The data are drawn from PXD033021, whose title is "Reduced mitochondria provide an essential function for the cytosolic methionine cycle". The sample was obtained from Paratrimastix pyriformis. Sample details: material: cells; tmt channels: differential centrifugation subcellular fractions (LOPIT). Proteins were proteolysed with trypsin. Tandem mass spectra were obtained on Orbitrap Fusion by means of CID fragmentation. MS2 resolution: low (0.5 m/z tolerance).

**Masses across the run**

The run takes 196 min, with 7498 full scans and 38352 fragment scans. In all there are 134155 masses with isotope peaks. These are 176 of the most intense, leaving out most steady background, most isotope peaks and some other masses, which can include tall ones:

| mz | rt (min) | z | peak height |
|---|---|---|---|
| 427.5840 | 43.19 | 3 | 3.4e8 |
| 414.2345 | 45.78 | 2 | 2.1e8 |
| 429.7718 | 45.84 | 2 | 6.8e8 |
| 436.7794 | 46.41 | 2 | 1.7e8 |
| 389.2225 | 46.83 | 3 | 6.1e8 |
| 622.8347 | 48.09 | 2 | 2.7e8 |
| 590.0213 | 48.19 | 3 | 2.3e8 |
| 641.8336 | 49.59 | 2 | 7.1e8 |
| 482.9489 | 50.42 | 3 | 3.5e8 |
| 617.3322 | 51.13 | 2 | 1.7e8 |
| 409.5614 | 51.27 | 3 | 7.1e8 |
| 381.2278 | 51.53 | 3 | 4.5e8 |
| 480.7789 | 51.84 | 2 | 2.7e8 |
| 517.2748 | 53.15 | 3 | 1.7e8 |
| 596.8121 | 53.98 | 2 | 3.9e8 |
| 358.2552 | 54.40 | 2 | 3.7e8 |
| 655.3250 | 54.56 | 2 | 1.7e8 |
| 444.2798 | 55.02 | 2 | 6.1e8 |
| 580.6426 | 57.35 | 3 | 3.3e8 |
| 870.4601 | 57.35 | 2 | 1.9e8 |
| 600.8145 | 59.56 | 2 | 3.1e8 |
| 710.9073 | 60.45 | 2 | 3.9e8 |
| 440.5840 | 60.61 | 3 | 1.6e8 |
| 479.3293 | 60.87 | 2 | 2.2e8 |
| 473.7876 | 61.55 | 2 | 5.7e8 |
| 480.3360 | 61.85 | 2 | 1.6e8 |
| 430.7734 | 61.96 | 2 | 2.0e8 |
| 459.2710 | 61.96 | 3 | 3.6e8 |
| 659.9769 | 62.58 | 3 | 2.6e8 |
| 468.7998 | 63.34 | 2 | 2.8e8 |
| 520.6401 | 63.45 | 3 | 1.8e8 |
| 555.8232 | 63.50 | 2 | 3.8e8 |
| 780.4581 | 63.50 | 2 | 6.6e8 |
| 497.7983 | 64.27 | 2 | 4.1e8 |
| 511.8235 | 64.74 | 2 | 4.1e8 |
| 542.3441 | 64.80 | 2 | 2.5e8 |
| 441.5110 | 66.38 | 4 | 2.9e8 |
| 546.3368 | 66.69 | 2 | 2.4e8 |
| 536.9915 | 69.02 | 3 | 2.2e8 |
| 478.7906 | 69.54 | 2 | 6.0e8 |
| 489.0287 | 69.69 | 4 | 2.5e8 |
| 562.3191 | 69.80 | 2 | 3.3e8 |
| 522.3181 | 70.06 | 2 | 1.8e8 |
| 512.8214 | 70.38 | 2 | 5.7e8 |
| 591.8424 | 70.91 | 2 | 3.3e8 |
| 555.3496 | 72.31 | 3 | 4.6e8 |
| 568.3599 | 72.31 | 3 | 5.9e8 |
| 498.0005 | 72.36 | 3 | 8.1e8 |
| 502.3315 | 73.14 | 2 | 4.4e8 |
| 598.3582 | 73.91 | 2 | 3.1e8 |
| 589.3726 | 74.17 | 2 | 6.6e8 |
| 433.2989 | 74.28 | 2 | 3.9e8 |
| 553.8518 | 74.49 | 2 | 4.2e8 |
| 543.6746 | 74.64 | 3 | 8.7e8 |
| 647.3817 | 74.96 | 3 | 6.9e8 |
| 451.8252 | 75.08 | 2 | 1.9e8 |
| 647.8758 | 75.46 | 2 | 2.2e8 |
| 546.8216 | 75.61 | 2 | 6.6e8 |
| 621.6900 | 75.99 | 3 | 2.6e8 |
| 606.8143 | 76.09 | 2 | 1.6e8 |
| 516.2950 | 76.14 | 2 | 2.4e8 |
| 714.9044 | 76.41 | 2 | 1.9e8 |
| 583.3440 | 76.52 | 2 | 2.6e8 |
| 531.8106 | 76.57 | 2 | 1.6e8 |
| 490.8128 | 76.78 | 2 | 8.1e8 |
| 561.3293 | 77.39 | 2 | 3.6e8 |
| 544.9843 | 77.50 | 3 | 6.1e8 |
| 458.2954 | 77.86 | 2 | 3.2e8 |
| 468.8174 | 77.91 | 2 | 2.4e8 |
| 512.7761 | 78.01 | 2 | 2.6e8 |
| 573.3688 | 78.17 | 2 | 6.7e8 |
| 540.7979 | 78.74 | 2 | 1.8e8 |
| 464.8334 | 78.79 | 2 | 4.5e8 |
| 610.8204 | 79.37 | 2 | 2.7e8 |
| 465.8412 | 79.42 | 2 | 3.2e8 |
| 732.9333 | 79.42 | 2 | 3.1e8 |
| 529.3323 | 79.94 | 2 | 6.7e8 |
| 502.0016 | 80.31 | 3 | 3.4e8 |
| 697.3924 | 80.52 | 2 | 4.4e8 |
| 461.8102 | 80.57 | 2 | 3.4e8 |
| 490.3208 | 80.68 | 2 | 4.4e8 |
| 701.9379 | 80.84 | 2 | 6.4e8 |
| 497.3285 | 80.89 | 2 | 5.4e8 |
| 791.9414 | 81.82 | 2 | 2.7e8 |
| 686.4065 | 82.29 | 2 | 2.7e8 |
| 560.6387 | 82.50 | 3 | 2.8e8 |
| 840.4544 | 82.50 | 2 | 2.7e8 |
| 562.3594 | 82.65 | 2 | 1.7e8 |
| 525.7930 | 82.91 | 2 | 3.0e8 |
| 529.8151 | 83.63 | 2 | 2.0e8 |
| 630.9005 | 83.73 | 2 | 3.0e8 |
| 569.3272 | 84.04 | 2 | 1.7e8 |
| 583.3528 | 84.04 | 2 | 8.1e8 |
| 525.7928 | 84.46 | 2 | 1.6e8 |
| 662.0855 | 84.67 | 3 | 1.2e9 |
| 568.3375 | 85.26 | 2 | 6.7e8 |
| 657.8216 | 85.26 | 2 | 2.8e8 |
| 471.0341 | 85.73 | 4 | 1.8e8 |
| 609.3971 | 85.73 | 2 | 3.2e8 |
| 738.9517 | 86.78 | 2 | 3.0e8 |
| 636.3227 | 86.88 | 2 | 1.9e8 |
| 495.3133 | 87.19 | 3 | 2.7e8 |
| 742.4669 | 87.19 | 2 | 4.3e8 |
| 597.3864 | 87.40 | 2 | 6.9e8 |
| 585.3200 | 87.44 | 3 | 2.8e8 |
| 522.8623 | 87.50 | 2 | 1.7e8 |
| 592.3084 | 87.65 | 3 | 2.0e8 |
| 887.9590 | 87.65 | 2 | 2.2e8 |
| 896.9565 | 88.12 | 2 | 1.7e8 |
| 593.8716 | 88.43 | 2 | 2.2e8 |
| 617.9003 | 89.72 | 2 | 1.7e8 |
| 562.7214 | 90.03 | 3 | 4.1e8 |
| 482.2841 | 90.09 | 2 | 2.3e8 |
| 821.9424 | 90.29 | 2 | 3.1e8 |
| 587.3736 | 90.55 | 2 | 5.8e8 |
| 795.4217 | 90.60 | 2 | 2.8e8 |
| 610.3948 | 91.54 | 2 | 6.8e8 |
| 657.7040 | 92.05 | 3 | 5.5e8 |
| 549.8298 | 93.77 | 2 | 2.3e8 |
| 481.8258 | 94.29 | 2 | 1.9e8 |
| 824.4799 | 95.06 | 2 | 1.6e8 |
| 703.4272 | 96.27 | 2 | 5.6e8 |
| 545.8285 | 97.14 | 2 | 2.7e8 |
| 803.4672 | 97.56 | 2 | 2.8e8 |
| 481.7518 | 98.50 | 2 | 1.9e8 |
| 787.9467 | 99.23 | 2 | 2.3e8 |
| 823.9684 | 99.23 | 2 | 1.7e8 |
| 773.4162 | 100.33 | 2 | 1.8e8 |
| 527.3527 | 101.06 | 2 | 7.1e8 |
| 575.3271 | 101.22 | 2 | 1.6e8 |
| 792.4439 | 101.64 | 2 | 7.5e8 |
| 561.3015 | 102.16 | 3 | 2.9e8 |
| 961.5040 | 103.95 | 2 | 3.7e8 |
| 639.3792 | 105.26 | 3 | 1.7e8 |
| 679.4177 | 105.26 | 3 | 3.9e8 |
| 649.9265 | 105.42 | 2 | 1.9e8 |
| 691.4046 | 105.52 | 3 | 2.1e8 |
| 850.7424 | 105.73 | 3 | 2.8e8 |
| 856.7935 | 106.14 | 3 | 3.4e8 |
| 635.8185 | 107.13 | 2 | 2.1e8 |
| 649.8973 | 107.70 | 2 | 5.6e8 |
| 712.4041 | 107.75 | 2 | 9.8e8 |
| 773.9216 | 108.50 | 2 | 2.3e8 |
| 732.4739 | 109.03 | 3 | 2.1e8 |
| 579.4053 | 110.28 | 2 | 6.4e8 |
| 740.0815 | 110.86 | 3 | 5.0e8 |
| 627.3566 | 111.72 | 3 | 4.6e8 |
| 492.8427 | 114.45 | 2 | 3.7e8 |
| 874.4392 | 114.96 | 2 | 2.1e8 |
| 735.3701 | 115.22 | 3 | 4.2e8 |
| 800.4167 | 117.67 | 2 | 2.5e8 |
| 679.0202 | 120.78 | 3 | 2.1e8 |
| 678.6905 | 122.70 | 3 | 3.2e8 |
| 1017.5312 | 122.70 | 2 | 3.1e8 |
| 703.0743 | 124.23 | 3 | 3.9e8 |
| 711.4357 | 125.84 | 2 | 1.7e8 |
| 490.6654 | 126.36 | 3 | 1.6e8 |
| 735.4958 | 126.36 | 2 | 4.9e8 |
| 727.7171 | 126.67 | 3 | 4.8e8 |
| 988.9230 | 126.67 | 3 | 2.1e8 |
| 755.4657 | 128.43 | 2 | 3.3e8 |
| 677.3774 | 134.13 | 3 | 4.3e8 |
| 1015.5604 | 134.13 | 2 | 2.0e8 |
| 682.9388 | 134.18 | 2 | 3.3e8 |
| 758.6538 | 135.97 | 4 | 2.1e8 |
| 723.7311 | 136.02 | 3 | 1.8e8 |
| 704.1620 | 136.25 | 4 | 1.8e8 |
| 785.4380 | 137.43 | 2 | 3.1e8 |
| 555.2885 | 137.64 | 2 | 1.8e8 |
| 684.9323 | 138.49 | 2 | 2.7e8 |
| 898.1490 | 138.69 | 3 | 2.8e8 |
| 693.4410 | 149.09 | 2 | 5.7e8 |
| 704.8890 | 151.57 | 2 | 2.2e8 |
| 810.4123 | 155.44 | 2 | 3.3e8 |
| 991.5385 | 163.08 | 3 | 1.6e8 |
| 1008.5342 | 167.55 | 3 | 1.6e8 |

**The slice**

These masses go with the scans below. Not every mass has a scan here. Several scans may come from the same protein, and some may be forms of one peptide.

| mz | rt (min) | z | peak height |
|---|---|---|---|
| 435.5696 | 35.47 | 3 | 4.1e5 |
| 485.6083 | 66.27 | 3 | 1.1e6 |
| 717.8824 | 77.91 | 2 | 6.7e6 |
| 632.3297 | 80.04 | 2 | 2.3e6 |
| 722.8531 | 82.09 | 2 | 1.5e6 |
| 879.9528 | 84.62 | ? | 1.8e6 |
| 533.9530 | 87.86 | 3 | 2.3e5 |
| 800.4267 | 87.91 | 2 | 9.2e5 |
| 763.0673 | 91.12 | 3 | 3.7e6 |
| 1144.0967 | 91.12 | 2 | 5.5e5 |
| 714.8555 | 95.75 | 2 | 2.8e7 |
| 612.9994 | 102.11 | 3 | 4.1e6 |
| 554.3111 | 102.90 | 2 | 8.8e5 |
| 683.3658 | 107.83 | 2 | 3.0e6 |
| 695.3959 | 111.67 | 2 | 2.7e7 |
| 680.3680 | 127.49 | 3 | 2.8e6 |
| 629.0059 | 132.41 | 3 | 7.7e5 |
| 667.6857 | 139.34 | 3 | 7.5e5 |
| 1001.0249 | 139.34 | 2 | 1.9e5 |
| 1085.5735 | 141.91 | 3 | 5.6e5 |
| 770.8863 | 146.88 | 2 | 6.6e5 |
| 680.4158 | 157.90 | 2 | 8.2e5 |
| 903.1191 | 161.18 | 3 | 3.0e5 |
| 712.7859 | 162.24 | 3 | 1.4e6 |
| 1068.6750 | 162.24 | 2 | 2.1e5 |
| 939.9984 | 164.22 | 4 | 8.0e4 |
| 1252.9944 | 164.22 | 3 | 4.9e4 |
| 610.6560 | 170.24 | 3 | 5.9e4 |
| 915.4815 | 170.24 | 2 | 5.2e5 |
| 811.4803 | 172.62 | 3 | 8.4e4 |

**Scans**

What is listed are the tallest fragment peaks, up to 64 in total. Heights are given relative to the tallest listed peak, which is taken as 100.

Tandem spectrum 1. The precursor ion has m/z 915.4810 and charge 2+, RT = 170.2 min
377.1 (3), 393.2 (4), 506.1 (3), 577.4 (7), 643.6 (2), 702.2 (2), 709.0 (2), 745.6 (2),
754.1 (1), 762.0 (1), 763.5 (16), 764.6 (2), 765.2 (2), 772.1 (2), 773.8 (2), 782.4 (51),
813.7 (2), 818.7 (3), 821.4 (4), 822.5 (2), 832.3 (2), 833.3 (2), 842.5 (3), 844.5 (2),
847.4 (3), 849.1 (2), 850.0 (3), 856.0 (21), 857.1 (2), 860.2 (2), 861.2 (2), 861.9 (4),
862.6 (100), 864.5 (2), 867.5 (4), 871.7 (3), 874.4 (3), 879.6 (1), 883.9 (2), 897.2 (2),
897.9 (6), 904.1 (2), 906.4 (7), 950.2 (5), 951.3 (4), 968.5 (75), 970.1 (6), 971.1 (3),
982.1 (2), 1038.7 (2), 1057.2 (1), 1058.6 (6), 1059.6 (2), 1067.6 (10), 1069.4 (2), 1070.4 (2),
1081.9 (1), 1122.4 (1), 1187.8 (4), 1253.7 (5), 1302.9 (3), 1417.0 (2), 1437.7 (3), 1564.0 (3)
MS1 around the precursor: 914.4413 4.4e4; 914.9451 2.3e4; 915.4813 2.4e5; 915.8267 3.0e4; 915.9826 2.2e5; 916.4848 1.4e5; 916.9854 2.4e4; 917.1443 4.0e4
Best match: (tmt)-YLASVVPVEDNFFT - 99%
Source protein: Iron-sulfur cluster assembly scaffold protein SufB (PAPYR_903, A0ABQ8UT31)
Assigned peaks: 968.5 = y8; 1067.6 = y9; 1253.7 = y11; 1437.7 = y13; 393.2 = b1; 577.4 = b3; 763.5 = b5; 862.6 = b6; 1058.6 = b8; 1187.8 = b9; 1564.0 = b12; 856.0 = b13^2; 844.5 = b6-18; 764.6 = b5 M+1; 1059.6 = b8 M+1

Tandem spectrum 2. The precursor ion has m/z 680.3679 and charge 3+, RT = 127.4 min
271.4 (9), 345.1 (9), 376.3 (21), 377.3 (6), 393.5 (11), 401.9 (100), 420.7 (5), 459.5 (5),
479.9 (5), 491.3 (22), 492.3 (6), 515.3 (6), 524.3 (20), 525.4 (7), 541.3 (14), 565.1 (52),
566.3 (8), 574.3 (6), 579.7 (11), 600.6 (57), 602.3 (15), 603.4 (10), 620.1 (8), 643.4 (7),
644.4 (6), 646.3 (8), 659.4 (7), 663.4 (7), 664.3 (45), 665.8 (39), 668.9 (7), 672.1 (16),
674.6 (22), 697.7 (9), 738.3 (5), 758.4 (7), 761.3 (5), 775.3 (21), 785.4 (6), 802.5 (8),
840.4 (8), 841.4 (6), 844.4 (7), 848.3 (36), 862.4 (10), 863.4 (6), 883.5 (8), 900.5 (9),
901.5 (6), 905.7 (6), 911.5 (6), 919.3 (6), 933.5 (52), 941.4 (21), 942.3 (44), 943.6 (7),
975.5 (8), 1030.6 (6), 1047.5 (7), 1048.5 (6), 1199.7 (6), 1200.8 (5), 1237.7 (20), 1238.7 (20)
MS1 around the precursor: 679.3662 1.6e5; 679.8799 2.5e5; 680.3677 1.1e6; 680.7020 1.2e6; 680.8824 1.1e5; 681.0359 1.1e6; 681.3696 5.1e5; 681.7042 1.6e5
Best match: (tmt)-DGYVPTIFDNFPLRR - 99%
Source protein: Ras-related small GTPase (PAPYR_9381, A0ABQ8UCN6)
Assigned peaks: 541.3 = y4; 271.4 = y4^2; 802.5 = y6; 393.5 = y9^3; 848.3 = y14^2; 345.1 = b1; 565.1 = b3; 664.3 = b4; 761.3 = b5; 862.4 = b6; 975.5 = b7; 1237.7 = b9; 933.5 = b14^2; 785.4 = y6-17; 646.3 = b4-18; 844.4 = b6-18; 401.9 = y6^2 or b2; 524.3 = y4-17 or y8-17^2; 674.6 = prec-18^3; 863.4 = b6 M+1

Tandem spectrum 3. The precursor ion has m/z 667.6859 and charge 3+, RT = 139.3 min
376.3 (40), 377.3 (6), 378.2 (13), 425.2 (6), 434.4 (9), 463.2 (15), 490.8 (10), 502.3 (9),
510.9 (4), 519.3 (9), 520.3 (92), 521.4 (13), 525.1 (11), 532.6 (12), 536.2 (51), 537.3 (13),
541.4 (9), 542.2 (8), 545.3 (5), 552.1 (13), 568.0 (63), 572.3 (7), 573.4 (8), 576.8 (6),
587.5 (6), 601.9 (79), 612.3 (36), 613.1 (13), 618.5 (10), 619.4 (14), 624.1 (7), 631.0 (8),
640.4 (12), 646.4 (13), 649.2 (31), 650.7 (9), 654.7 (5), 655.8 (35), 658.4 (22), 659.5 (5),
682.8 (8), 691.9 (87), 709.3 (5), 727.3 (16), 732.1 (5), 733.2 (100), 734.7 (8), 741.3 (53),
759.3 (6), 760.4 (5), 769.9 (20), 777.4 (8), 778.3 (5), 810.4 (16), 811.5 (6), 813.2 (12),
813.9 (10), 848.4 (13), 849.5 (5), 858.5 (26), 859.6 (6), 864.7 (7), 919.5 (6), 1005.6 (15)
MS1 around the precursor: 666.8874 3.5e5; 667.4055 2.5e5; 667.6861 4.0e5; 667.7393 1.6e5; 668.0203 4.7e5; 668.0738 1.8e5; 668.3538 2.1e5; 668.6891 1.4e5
Best match: (tmt)-EWLTVFDDM(ox)VGSK(tmt) - 99%
Source protein: Pyruvate:ferredoxin oxidoreductase (PAPYR_7937, A0ABQ8UEB4)
Assigned peaks: 376.3 = y1; 463.2 = y2; 520.3 = y3; 619.4 = y4; 572.3 = y8^2; 545.3 = b2; 658.4 = b3; 759.3 = b4; 858.5 = b5; 1005.6 = b6; 618.5 = b8^2; 691.9 = b9^2; 741.3 = b10^2; 769.9 = b11^2; 502.3 = y3-18; 640.4 = b3-18; 682.8 = b9-18^2; 377.3 = y1 M+1; 521.4 = y3 M+1; 659.5 = b3 M+1; 859.6 = b5 M+1

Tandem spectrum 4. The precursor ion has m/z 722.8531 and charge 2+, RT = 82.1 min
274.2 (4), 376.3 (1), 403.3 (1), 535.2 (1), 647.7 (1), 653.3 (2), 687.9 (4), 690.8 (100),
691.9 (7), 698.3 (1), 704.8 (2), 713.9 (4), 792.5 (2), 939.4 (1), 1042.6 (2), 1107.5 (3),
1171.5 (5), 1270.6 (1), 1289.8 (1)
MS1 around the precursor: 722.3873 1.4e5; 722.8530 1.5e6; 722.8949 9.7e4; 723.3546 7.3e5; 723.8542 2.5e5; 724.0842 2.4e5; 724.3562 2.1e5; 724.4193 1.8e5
Best match: (tmt)-EM(ox)FPYEEVR - 90%
Source protein: Pyruvate:ferredoxin oxidoreductase (PAPYR_7937, A0ABQ8UEB4)
Assigned peaks: 274.2 = y2; 403.3 = y3; 653.3 = b3; 1042.6 = b6; 1171.5 = b7; 1270.6 = b8; 713.9 = prec-18^2

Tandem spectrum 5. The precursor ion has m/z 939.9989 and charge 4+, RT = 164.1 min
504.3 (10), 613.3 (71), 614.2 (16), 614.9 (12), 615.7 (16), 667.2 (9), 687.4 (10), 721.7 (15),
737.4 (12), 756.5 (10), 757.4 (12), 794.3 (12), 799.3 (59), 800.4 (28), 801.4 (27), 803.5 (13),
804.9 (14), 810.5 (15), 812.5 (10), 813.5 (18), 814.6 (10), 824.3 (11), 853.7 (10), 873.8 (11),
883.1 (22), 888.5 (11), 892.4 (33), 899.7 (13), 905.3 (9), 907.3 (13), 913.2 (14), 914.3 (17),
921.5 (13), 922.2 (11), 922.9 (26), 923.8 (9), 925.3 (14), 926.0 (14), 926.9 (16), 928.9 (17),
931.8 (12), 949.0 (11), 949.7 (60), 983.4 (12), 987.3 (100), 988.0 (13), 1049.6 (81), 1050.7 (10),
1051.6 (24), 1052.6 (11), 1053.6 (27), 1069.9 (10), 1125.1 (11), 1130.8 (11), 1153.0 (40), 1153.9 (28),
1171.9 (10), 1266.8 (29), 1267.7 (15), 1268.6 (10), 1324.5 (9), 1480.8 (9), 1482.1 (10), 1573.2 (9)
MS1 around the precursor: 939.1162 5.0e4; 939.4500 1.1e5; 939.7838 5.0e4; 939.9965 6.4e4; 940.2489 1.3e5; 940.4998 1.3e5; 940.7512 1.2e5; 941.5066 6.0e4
Best match: (tmt)-SGATGPTGSGQVLVALVDAAHQGPMLEALWPAQAAR - 90%
Source protein: C2 domain-containing protein (PAPYR_905, A0ABQ8UT28)
Assigned peaks: 613.3 = y6; 799.3 = y7; 983.4 = y9; 888.5 = y16^2; 1153.0 = b23^2; 1266.8 = b25^2; 1573.2 = b30^2; 614.2 = y6 M+1; 800.4 = y7 M+1

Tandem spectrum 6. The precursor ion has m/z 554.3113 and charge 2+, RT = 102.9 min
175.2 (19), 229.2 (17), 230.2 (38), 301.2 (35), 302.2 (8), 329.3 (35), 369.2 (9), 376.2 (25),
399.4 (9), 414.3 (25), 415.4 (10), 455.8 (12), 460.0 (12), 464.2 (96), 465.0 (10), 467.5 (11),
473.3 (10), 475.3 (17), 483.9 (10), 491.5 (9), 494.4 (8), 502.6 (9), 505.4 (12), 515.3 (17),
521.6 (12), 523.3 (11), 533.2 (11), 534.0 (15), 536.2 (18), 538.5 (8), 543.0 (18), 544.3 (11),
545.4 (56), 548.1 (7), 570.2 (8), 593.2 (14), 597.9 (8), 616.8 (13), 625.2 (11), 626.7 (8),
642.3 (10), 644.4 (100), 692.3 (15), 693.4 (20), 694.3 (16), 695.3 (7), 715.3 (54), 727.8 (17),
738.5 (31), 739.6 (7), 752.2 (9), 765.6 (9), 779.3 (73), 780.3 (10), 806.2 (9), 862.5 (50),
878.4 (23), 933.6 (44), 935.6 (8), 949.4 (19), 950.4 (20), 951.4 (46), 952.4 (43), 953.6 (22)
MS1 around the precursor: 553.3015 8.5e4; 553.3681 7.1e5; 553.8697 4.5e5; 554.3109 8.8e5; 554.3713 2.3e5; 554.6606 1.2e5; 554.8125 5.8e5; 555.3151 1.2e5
Best match: (tmt)-VWEAFAR - 99%
Source protein: C2 domain-containing protein (PAPYR_905, A0ABQ8UT28)
Assigned peaks: 175.2 = y1; 464.2 = y4; 593.2 = y5; 779.3 = y6; 329.3 = b1; 515.3 = b2; 644.4 = b3; 715.3 = b4; 862.5 = b5; 933.6 = b6; 229.2 = y2-17; 376.2 = y3-17; 301.2 = a1; 545.4 = prec-18^2; 465.0 = y4 M+1; 780.3 = y6 M+1

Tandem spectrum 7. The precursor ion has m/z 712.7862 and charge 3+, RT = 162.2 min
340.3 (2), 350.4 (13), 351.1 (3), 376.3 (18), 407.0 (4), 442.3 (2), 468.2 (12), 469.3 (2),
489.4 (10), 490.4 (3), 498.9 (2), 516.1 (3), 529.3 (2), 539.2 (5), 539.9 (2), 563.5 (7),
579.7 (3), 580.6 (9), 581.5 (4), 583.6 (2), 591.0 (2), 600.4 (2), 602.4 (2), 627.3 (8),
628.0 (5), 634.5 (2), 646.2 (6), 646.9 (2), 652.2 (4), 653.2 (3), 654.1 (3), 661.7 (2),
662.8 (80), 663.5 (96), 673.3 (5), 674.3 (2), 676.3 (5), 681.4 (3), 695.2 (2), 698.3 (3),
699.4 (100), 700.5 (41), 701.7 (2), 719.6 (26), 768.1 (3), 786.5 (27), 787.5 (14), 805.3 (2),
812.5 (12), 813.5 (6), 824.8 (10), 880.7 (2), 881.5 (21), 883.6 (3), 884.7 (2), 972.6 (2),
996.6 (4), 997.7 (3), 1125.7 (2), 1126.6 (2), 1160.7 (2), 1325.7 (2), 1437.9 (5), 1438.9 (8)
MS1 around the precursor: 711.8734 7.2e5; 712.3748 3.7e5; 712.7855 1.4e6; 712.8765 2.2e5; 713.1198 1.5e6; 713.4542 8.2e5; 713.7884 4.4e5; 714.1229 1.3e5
Best match: (tmt)-SLSGVLPIEQALPLLK(tmt) - 99%
Source protein: Pyruvate:ferredoxin oxidoreductase (PAPYR_7937, A0ABQ8UEB4)
Assigned peaks: 376.3 = y1; 489.4 = y2; 602.4 = y3; 699.4 = y4; 350.4 = y4^2; 812.5 = y5; 673.3 = b5; 786.5 = b6; 996.6 = b8; 498.9 = b8^2; 1125.7 = b9; 563.5 = b9^2; 662.8 = b11^2; 1437.9 = b12; 719.6 = b12^2; 768.1 = b13^2; 824.8 = b14^2; 881.5 = b15^2; 681.4 = y4-18; 627.3 = b10^2 or y9^2; 490.4 = y2 M+1; 674.3 = b5 M+1; 700.5 = y4 M+1; 787.5 = b6 M+1; 813.5 = y5 M+1; 997.7 = b8 M+1

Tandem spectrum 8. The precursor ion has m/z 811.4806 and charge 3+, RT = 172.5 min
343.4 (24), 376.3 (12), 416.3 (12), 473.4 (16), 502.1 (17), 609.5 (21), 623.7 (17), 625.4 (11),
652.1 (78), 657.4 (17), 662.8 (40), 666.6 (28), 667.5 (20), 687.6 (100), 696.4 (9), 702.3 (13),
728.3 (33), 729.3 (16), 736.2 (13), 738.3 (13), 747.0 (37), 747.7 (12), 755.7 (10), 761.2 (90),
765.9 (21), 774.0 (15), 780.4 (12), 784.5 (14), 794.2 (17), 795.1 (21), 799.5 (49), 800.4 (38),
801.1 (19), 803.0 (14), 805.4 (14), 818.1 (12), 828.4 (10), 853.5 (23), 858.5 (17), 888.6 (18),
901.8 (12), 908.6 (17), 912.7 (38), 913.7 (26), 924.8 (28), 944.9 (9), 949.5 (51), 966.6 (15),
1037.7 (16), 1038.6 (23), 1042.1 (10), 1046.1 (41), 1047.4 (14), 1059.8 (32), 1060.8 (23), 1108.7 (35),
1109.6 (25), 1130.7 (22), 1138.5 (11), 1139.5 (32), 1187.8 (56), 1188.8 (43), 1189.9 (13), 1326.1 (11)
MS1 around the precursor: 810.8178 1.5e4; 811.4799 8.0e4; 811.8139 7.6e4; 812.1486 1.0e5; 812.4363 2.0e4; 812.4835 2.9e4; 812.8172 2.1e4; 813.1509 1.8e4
Best match: (tmt)-LPLILEEAHGAFLAAALGGLAR - 99%
Source protein: C2 domain-containing protein (PAPYR_905, A0ABQ8UT28)
Assigned peaks: 416.3 = y4; 473.4 = y5; 657.4 = y7; 728.3 = y8; 799.5 = y9; 912.7 = y10; 1059.8 = y11; 1130.7 = y12; 1187.8 = y13; 662.8 = y14^2; 1046.1 = y21^2; 343.4 = b1; 666.6 = b4; 908.6 = b6; 1108.7 = b8; 623.7 = b9^2; 652.1 = b10^2; 687.6 = b11^2; 761.2 = b12^2; 888.6 = b15^2; 1037.7 = b7 or b19^2; 729.3 = y8 M+1; 913.7 = y10 M+1; 1060.8 = y11 M+1; 1109.6 = b8 M+1; 1188.8 = y13 M+1

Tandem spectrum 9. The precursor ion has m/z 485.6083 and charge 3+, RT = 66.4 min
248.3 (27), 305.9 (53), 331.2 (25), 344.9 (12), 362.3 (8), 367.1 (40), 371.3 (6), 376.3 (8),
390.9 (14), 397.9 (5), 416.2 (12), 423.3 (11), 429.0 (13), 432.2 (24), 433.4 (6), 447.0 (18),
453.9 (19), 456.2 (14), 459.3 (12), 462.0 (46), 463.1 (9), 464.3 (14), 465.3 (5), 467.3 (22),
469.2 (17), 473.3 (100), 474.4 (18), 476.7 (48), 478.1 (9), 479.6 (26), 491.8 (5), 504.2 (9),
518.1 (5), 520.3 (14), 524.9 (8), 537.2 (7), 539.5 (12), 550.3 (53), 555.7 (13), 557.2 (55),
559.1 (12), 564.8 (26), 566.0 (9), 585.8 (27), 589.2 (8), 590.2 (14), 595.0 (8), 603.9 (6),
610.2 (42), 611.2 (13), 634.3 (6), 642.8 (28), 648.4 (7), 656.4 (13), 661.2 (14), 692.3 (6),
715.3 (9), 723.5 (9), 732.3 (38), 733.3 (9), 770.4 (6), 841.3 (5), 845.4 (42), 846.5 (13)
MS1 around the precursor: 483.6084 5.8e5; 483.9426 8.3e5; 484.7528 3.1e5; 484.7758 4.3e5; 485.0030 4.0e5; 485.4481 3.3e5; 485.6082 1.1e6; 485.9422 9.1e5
Best match: (tmt)-TC(cam)VAALHGALGR - 99%
Source protein: C2 domain-containing protein (PAPYR_905, A0ABQ8UT28)
Assigned peaks: 416.2 = y4; 473.3 = y5; 610.2 = y6; 305.9 = y6^2; 723.5 = y7; 362.3 = y7^2; 397.9 = y8^2; 590.2 = b3; 661.2 = b4; 732.3 = b5; 845.4 = b6; 423.3 = b6^2; 491.8 = b7^2; 520.3 = b8^2; 555.7 = b9^2; 456.2 = y5-17; 331.2 = b1 or b4^2; 479.6 = prec-18^3; 474.4 = y5 M+1; 611.2 = y6 M+1; 733.3 = b5 M+1; 846.5 = b6 M+1

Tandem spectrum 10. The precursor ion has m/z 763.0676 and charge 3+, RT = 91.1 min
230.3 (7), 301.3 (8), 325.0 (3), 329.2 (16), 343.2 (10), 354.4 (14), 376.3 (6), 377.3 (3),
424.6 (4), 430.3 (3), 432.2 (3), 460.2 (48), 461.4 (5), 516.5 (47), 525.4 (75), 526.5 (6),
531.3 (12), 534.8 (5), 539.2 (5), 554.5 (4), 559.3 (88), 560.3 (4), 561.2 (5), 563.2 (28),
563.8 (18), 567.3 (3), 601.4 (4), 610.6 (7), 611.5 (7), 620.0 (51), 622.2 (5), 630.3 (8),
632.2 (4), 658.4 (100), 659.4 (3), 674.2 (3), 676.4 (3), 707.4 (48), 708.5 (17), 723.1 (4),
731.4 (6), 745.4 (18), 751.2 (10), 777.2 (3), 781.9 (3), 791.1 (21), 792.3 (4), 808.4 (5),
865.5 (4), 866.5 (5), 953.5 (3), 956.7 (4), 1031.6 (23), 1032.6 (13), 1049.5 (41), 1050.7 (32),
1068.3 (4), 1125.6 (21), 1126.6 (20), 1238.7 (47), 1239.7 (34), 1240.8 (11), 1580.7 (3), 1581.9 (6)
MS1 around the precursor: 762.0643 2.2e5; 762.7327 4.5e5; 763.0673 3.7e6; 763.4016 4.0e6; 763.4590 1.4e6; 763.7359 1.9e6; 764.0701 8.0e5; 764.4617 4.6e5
Best match: (tmt)-YGTATSEEGLPSGTPAYK(tmt) - 99%
Source protein: EamA family transporter (PAPYR_1355, A0ABQ8UUF6)
Assigned peaks: 376.3 = y1; 539.2 = y2; 707.4 = y4; 354.4 = y4^2; 808.4 = y5; 865.5 = y6; 1049.5 = y8; 525.4 = y8^2; 622.2 = b4; 1068.3 = b8; 1125.6 = b9; 563.2 = b9^2; 1238.7 = b10; 620.0 = b10^2; 1580.7 = b14; 791.1 = b14^2; 956.7 = b17^2; 1031.6 = y8-18; 601.4 = y10-18^2; 432.2 = b2-18; 554.5 = b9-18^2; 781.9 = b14-18^2; 708.5 = y4 M+1; 1032.6 = y8-18 M+1; 1050.7 = y8 M+1; 1239.7 = b10 M+1

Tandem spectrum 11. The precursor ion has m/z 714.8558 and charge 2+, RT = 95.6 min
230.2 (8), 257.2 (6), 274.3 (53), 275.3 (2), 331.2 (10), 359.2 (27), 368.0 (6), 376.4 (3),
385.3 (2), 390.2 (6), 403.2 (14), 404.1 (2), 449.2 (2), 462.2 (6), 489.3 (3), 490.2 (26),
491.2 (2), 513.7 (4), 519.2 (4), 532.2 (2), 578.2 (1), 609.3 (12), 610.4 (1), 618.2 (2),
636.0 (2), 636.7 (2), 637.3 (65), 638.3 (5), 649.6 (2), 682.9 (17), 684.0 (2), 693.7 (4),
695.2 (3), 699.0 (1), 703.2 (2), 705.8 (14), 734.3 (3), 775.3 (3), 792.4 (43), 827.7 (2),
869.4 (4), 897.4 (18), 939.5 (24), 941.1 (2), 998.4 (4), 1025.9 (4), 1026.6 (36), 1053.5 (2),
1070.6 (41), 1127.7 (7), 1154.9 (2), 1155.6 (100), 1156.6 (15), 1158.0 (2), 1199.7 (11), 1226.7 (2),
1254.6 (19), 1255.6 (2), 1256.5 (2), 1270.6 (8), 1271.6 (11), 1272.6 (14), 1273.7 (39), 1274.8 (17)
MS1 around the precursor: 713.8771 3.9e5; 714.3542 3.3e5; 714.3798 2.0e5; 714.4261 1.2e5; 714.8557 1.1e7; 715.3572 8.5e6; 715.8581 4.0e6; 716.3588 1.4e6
Relative to scan 4, this peptide measures about 15.99 Da lighter. Recurring here: that scan's y2 and y3. Moved by the same mass: that scan's b3 to 637.3, b6 to 1026.6, b7 to 1155.6, b8 to 1254.6.
Best match: (tmt)-EMFPYEEVR - 99%
Source protein: Pyruvate:ferredoxin oxidoreductase (PAPYR_7937, A0ABQ8UEB4)
Assigned peaks: 274.3 = y2; 403.2 = y3; 532.2 = y4; 695.2 = y5; 792.4 = y6; 939.5 = y7; 1070.6 = y8; 359.2 = b1; 490.2 = b2; 637.3 = b3; 734.3 = b4; 897.4 = b5; 1026.6 = b6; 1155.6 = b7; 1254.6 = b8; 257.2 = y2-17; 385.3 = y3-18; 775.3 = y6-17; 1053.5 = y8-17; 331.2 = a1; 462.2 = a2; 609.3 = a3; 869.4 = a5; 998.4 = a6; 705.8 = prec-18^2; 404.1 = y3 M+1; 491.2 = b2 M+1; 638.3 = b3 M+1; 1156.6 = b7 M+1; 1255.6 = b8 M+1

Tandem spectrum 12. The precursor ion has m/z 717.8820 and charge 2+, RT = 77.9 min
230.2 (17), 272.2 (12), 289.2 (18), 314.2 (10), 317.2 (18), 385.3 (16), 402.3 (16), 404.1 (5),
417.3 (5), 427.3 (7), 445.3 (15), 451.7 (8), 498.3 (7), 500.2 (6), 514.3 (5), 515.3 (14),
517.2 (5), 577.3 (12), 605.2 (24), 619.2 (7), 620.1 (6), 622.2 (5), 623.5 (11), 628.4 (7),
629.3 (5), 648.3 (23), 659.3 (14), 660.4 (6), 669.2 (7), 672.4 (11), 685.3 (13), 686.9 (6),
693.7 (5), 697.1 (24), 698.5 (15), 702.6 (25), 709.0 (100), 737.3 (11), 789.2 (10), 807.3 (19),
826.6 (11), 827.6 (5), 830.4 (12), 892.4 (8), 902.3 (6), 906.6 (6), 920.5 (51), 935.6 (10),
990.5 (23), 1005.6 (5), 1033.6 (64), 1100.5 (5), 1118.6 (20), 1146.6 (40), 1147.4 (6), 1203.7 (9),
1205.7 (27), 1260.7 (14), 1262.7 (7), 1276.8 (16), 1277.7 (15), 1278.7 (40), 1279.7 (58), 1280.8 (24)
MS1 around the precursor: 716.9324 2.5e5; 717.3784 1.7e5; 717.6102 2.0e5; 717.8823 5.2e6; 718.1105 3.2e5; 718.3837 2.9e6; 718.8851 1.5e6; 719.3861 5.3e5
Best match: (tmt)-SQC(cam)DSLLIGGR - 99%
Source protein: Iron-sulfur cluster assembly scaffold protein SufB (PAPYR_903, A0ABQ8UT31)
Assigned peaks: 402.3 = y4; 515.3 = y5; 628.4 = y6; 830.4 = y8; 990.5 = y9; 1118.6 = y10; 317.2 = b1; 445.3 = b2; 605.2 = b3; 807.3 = b5; 920.5 = b6; 1033.6 = b7; 1146.6 = b8; 1203.7 = b9; 1260.7 = b10; 272.2 = y3-17; 385.3 = y4-17; 498.3 = y5-17; 698.5 = y7-17; 1100.5 = y10-18; 427.3 = b2-18; 902.3 = b6-18; 417.3 = a2; 577.3 = a3; 892.4 = a6; 1005.6 = a7; 289.2 = a1 or y3; 709.0 = prec-18^2

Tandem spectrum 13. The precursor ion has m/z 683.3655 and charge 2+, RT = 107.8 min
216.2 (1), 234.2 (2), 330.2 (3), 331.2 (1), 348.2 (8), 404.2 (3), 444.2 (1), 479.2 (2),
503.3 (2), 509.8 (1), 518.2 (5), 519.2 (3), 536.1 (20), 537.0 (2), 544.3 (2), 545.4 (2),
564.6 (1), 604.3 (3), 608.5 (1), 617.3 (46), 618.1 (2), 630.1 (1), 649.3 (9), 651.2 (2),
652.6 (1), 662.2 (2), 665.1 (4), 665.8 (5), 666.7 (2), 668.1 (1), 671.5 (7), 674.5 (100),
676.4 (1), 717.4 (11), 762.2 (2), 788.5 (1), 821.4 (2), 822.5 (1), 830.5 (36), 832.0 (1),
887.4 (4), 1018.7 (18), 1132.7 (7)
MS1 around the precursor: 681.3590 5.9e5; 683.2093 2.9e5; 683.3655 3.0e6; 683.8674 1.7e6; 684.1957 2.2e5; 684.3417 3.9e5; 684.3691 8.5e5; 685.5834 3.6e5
Best match: (tmt)-TATTLIGMNTN - 99%
Source protein: Pyruvate:ferredoxin oxidoreductase (PAPYR_7937, A0ABQ8UEB4)
Assigned peaks: 234.2 = y2; 348.2 = y3; 536.1 = y5; 649.3 = y6; 604.3 = b4; 717.4 = b5; 830.5 = b6; 887.4 = b7; 1018.7 = b8; 1132.7 = b9; 330.2 = y3-18; 518.2 = y5-18; 674.5 = prec-18^2; 537.0 = y5 M+1

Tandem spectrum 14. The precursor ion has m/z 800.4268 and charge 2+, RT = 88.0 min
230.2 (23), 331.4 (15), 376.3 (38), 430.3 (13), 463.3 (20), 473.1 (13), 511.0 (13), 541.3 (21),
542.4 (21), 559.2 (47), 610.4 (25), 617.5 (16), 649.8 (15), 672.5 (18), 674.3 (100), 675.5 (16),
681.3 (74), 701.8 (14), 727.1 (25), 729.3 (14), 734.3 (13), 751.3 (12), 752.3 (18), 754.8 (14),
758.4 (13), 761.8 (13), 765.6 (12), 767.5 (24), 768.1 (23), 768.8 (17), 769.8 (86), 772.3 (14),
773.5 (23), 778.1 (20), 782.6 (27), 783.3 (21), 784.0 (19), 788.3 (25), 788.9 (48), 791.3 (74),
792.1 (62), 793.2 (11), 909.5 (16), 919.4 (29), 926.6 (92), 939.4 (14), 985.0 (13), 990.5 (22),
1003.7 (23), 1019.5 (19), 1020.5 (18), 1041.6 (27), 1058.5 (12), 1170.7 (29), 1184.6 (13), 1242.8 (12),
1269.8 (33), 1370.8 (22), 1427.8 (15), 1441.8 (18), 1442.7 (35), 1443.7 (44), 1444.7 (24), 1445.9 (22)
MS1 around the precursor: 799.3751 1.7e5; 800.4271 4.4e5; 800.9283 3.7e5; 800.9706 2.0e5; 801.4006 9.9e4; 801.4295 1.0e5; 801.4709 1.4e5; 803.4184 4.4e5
Best match: (tmt)-TVEDNMAFSK(tmt) - 99%
Source protein: C2 domain-containing protein (PAPYR_905, A0ABQ8UT28)
Assigned peaks: 376.3 = y1; 463.3 = y2; 610.4 = y3; 681.3 = y4; 926.6 = y6; 1041.6 = y7; 1170.7 = y8; 1269.8 = y9; 331.4 = b1; 430.3 = b2; 559.2 = b3; 674.3 = b4; 788.3 = b5; 919.4 = b6; 990.5 = b7; 909.5 = y6-17; 541.3 = b3-18; 791.3 = prec-18^2; 675.5 = b4 M+1

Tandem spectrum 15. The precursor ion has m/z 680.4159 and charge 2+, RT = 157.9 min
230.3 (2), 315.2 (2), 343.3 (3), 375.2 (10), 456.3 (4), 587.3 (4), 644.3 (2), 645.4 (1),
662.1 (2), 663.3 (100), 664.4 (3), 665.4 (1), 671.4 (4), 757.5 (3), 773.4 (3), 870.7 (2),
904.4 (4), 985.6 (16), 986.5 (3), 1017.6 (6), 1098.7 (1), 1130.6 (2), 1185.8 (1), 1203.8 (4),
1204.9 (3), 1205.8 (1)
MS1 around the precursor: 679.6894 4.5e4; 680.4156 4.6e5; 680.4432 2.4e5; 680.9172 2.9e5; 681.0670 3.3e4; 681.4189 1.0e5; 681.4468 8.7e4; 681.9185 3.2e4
Best match: (tmt)-LLMGLLDLSR - 99%
Source protein: C2 domain-containing protein (PAPYR_905, A0ABQ8UT28)
Assigned peaks: 375.2 = y3; 773.4 = y7; 904.4 = y8; 1017.6 = y9; 343.3 = b1; 456.3 = b2; 587.3 = b3; 644.3 = b4; 757.5 = b5; 985.6 = b7; 1098.7 = b8; 1185.8 = b9; 315.2 = a1; 671.4 = prec-18^2; 986.5 = b7 M+1

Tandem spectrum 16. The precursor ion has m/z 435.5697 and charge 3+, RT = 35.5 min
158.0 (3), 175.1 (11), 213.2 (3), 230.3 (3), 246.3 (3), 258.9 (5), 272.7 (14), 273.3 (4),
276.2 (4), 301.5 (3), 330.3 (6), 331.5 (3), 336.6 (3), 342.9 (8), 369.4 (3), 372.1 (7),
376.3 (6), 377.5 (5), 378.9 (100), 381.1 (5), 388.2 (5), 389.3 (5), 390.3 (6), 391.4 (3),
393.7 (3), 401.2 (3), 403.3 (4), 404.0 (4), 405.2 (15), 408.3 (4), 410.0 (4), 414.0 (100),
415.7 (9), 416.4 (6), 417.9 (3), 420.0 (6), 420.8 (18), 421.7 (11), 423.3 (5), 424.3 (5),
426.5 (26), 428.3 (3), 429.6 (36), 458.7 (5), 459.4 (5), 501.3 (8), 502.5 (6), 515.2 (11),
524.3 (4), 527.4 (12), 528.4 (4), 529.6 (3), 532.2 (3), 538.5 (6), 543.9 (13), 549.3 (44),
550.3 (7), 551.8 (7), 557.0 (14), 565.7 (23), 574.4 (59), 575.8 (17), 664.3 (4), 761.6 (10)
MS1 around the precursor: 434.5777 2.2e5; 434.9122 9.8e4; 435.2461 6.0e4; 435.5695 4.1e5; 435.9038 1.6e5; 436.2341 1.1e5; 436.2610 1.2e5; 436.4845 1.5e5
Best match: (tmt)-ASRPDC(cam)ITR - 99%
Source protein: Ras-related small GTPase (PAPYR_9381, A0ABQ8UCN6)
Assigned peaks: 175.1 = y1; 276.2 = y2; 389.3 = y3; 549.3 = y4; 664.3 = y5; 761.6 = y6; 388.2 = b2; 272.7 = b3^2; 378.9 = b5^2; 515.2 = b7^2; 565.7 = b8^2; 527.4 = b3-17; 557.0 = b8-18^2; 429.6 = prec-18^3; 528.4 = b3-17 M+1; 550.3 = y4 M+1

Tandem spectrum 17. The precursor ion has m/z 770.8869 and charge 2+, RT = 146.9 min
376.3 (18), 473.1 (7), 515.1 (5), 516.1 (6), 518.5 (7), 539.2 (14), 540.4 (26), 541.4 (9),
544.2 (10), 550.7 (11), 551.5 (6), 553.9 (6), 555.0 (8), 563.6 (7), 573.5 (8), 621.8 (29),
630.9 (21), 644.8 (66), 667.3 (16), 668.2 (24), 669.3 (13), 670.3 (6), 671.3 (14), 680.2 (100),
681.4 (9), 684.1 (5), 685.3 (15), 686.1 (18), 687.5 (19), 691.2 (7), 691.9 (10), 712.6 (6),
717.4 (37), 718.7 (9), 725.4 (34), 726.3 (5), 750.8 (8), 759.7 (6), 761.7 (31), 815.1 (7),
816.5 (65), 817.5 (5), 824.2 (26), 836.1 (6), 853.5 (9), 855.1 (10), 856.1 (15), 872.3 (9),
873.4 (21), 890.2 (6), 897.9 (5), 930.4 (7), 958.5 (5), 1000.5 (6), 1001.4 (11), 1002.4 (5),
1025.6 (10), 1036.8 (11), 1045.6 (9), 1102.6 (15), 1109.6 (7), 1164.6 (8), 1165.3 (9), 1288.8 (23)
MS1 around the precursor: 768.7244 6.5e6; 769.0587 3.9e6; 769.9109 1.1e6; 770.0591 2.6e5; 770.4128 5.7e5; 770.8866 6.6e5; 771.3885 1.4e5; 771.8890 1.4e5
Best match: (tmt)-TTWVVGGDGWAY - 99%
Source protein: Pyruvate:ferredoxin oxidoreductase (PAPYR_7937, A0ABQ8UEB4)
Assigned peaks: 668.2 = y6; 725.4 = y7; 824.2 = y8; 1109.6 = y10; 717.4 = b4; 816.5 = b5; 873.4 = b6; 930.4 = b7; 1045.6 = b8; 1102.6 = b9; 1288.8 = b10; 761.7 = prec-18^2; 669.3 = y6 M+1; 726.3 = y7 M+1; 817.5 = b5 M+1

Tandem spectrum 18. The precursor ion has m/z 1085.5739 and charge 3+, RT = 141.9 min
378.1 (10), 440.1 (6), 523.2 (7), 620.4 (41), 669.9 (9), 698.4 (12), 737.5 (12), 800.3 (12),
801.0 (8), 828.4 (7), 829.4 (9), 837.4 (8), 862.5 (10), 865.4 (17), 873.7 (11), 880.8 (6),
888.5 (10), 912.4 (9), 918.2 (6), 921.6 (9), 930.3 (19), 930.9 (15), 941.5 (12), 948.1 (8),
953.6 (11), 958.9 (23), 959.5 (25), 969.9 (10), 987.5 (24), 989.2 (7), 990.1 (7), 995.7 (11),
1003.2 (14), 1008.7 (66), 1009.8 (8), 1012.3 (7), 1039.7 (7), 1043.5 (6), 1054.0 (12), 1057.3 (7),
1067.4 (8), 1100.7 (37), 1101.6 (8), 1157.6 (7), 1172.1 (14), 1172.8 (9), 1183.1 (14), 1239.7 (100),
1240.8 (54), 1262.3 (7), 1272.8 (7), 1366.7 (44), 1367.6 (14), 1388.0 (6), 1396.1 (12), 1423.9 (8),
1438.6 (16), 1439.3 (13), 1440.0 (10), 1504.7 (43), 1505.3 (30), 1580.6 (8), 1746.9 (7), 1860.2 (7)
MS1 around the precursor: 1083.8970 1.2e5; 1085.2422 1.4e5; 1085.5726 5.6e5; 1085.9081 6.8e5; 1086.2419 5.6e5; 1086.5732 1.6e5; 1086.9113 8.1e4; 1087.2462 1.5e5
Best match: (tmt)-LSTDELVLGDDETEIGVPVENPAAANK(tmt) - 99%
Source protein: Iron-sulfur cluster assembly scaffold protein SufB (PAPYR_903, A0ABQ8UT31)
Assigned peaks: 1043.5 = y8; 1239.7 = y10; 620.4 = y10^2; 669.9 = y11^2; 698.4 = y12^2; 888.5 = b6; 987.5 = b7; 1100.7 = b8; 1157.6 = b9; 1272.8 = b10; 1746.9 = b14; 1860.2 = b15; 930.3 = b15^2; 958.9 = b16^2; 1008.7 = b17^2; 1057.3 = b18^2; 921.6 = b15-18^2; 800.3 = y6 or b13-18^2; 1101.6 = b8 M+1

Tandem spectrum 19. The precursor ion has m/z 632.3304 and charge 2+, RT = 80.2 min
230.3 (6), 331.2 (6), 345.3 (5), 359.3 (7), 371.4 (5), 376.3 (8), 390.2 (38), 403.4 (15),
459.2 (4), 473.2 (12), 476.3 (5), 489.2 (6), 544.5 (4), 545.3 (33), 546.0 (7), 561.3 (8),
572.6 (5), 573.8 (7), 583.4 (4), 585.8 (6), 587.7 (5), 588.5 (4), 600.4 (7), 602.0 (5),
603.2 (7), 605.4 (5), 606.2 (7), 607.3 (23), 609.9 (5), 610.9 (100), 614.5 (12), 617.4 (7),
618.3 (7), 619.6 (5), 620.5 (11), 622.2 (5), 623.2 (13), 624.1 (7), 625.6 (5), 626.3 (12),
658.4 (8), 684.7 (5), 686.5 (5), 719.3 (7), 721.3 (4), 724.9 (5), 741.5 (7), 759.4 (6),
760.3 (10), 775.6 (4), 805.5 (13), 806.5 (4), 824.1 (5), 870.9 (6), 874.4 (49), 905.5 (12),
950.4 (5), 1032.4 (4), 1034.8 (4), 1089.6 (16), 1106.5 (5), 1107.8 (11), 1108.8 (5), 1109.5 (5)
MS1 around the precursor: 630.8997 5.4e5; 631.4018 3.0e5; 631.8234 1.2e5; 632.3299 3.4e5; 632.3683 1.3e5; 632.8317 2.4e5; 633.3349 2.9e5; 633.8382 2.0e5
Best match: (tmt)-EWLTDSAGR - 95%
Source protein: C2 domain-containing protein (PAPYR_905, A0ABQ8UT28)
Assigned peaks: 390.2 = y4; 606.2 = y6; 719.3 = y7; 905.5 = y8; 359.3 = b1; 545.3 = b2; 658.4 = b3; 759.4 = b4; 874.4 = b5; 1032.4 = b7; 1089.6 = b8; 741.5 = b4-18; 331.2 = a1; 623.2 = prec-18^2

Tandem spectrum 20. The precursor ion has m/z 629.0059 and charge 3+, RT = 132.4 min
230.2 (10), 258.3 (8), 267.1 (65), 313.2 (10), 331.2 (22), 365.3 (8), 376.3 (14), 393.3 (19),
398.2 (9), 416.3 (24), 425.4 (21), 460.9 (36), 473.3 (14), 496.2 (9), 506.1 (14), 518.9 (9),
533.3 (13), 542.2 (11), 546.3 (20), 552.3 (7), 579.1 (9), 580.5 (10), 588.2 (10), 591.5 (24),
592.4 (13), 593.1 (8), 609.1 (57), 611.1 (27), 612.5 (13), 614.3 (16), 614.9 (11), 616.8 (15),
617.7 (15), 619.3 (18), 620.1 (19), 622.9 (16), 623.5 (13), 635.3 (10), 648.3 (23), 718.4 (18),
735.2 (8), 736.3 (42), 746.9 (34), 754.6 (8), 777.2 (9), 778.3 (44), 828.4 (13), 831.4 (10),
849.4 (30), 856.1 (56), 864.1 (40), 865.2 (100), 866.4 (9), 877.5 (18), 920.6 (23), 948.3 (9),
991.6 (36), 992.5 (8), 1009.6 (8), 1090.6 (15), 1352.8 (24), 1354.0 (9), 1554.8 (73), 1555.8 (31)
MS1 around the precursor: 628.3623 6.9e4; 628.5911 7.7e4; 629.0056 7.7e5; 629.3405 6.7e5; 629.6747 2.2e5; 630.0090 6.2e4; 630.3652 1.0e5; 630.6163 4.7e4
Best match: (tmt)-YLETLAAVFDSDRR - 99%
Source protein: Pyruvate:ferredoxin oxidoreductase (PAPYR_7937, A0ABQ8UEB4)
Assigned peaks: 331.2 = y2; 533.3 = y4; 267.1 = y4^2; 648.3 = y5; 398.2 = y6^2; 518.9 = y9^2; 746.9 = y13^2; 393.3 = b1; 635.3 = b3; 736.3 = b4; 425.4 = b5^2; 920.6 = b6; 991.6 = b7; 496.2 = b7^2; 1090.6 = b8; 546.3 = b8^2; 619.3 = b9^2; 1352.8 = b10; 1554.8 = b12; 778.3 = b12^2; 856.1 = b13^2; 313.2 = y2-18; 258.3 = y4-18^2; 877.5 = y7-17; 616.8 = y11-18^2; 718.4 = b4-18; 831.4 = b5-18; 365.3 = a1; 460.9 = y12^3 or b6^2; 992.5 = b7 M+1; 1354.0 = b10 M+1; 1555.8 = b12 M+1

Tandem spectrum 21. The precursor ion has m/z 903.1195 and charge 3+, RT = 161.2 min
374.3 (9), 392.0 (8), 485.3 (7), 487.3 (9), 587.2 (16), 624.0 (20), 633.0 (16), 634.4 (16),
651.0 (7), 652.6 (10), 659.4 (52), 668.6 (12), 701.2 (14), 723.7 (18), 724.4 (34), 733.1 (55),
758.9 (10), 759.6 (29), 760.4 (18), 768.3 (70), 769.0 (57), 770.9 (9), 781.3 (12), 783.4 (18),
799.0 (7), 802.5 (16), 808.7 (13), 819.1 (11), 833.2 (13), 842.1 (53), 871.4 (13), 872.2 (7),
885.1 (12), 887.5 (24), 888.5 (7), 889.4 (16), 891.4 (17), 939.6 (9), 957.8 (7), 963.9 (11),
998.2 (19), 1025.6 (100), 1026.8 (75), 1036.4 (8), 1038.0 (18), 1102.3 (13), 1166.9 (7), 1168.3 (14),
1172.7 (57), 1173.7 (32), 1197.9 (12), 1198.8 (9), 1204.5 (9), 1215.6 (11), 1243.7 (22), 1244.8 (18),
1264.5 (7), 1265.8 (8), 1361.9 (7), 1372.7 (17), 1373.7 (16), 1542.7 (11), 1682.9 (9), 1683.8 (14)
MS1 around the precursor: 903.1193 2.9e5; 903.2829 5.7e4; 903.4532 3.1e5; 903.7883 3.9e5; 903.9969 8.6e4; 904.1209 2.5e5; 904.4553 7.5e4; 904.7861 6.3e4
Best match: unassigned

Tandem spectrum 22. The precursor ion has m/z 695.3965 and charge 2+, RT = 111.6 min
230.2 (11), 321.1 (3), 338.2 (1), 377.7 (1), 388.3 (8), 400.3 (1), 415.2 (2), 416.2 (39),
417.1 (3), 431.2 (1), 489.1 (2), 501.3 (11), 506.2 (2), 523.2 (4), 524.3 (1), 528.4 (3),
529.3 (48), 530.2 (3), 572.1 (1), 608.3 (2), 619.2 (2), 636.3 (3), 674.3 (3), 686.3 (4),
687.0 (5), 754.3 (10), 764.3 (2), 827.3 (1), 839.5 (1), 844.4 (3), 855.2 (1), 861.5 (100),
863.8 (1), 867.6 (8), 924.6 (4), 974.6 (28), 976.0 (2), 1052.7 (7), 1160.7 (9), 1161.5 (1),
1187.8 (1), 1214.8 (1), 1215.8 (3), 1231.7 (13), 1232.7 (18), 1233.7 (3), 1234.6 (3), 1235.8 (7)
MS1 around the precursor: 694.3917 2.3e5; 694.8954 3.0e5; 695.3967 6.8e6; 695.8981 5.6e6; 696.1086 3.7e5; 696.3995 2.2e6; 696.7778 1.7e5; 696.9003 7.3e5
Best match: (tmt)-WIPQLGQYR - 99%
Source protein: Ras-related small GTPase (PAPYR_9381, A0ABQ8UCN6)
Assigned peaks: 338.2 = y2; 523.2 = y4; 636.3 = y5; 861.5 = y7; 974.6 = y8; 416.2 = b1; 529.3 = b2; 754.3 = b4; 867.6 = b5; 924.6 = b6; 1052.7 = b7; 1215.8 = b8; 321.1 = y2-17; 844.4 = y7-17; 388.3 = a1; 501.3 = a2; 686.3 = prec-18^2; 417.1 = b1 M+1; 524.3 = y4 M+1; 530.2 = b2 M+1

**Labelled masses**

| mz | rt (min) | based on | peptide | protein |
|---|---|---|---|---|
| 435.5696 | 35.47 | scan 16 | (tmt)-ASRPDC(cam)ITR | Ras-related small GTPase (A0ABQ8UCN6) |
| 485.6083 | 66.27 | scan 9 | (tmt)-TC(cam)VAALHGALGR | C2 domain-containing protein (A0ABQ8UT28) |
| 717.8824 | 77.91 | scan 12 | (tmt)-SQC(cam)DSLLIGGR | Iron-sulfur cluster assembly scaffold protein SufB (A0ABQ8UT31) |
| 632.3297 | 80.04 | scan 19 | (tmt)-EWLTDSAGR | C2 domain-containing protein (A0ABQ8UT28) |
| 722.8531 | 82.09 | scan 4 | (tmt)-EM(ox)FPYEEVR | Pyruvate:ferredoxin oxidoreductase (A0ABQ8UEB4) |
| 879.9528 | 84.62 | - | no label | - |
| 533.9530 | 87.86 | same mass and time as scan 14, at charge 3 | (tmt)-TVEDNMAFSK(tmt) | C2 domain-containing protein (A0ABQ8UT28) |
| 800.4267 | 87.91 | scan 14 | (tmt)-TVEDNMAFSK(tmt) | C2 domain-containing protein (A0ABQ8UT28) |
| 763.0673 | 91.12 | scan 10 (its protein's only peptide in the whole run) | (tmt)-YGTATSEEGLPSGTPAYK(tmt) | EamA family transporter (A0ABQ8UUF6) (rests on one peptide) |
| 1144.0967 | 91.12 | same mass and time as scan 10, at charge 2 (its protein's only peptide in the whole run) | (tmt)-YGTATSEEGLPSGTPAYK(tmt) | EamA family transporter (A0ABQ8UUF6) (rests on one peptide) |
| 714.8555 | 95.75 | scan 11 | (tmt)-EMFPYEEVR | Pyruvate:ferredoxin oxidoreductase (A0ABQ8UEB4) |
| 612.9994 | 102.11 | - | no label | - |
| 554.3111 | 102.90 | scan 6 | (tmt)-VWEAFAR | C2 domain-containing protein (A0ABQ8UT28) |
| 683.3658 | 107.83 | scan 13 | (tmt)-TATTLIGMNTN | Pyruvate:ferredoxin oxidoreductase (A0ABQ8UEB4) |
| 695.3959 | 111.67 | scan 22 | (tmt)-WIPQLGQYR | Ras-related small GTPase (A0ABQ8UCN6) |
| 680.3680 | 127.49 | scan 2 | (tmt)-DGYVPTIFDNFPLRR | Ras-related small GTPase (A0ABQ8UCN6) |
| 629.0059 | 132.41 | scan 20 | (tmt)-YLETLAAVFDSDRR | Pyruvate:ferredoxin oxidoreductase (A0ABQ8UEB4) |
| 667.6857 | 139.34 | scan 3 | (tmt)-EWLTVFDDM(ox)VGSK(tmt) | Pyruvate:ferredoxin oxidoreductase (A0ABQ8UEB4) |
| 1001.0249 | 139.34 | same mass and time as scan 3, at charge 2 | (tmt)-EWLTVFDDM(ox)VGSK(tmt) | Pyruvate:ferredoxin oxidoreductase (A0ABQ8UEB4) |
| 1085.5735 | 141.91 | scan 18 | (tmt)-LSTDELVLGDDETEIGVPVENPAAANK(tmt) | Iron-sulfur cluster assembly scaffold protein SufB (A0ABQ8UT31) |
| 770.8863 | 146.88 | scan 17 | (tmt)-TTWVVGGDGWAY | Pyruvate:ferredoxin oxidoreductase (A0ABQ8UEB4) |
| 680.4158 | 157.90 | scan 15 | (tmt)-LLMGLLDLSR | C2 domain-containing protein (A0ABQ8UT28) |
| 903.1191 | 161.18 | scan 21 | no label | - |
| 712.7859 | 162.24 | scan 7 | (tmt)-SLSGVLPIEQALPLLK(tmt) | Pyruvate:ferredoxin oxidoreductase (A0ABQ8UEB4) |
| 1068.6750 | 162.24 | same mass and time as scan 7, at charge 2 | (tmt)-SLSGVLPIEQALPLLK(tmt) | Pyruvate:ferredoxin oxidoreductase (A0ABQ8UEB4) |
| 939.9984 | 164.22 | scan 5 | (tmt)-SGATGPTGSGQVLVALVDAAHQGPMLEALWPAQAAR | C2 domain-containing protein (A0ABQ8UT28) |
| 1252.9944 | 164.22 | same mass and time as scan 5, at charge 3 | (tmt)-SGATGPTGSGQVLVALVDAAHQGPMLEALWPAQAAR | C2 domain-containing protein (A0ABQ8UT28) |
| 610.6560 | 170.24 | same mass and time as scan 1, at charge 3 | (tmt)-YLASVVPVEDNFFT | Iron-sulfur cluster assembly scaffold protein SufB (A0ABQ8UT31) |
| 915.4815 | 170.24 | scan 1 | (tmt)-YLASVVPVEDNFFT | Iron-sulfur cluster assembly scaffold protein SufB (A0ABQ8UT31) |
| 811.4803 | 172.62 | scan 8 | (tmt)-LPLILEEAHGAFLAAALGGLAR | C2 domain-containing protein (A0ABQ8UT28) |

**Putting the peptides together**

- Scans 1, 12 and 18: 3 peptides of Iron-sulfur cluster assembly scaffold protein SufB (PAPYR_903, A0ABQ8UT31). These scans cover residues 7-33, 202-215 and 423-433 of its 515 residues.
- Scans 2, 16 and 22: 3 peptides of Ras-related small GTPase (PAPYR_9381, A0ABQ8UCN6). These scans cover residues 33-47, 100-108 and 123-131 of its 223 residues.
- Scans 3, 4, 7, 11, 13, 17 and 20: 6 peptides of Pyruvate:ferredoxin oxidoreductase (PAPYR_7937, A0ABQ8UEB4). These scans cover residues 195-203, 376-389, 483-493, 616-631, 934-946 and 981-992 of its 1274 residues.
- Scans 5, 6, 8, 9, 14, 15 and 19: 7 peptides of C2 domain-containing protein (PAPYR_905, A0ABQ8UT28). These scans cover residues 315-321, 481-490, 949-970, 990-1001, 1017-1052, 1090-1099 and 1273-1281 of its 1717 residues.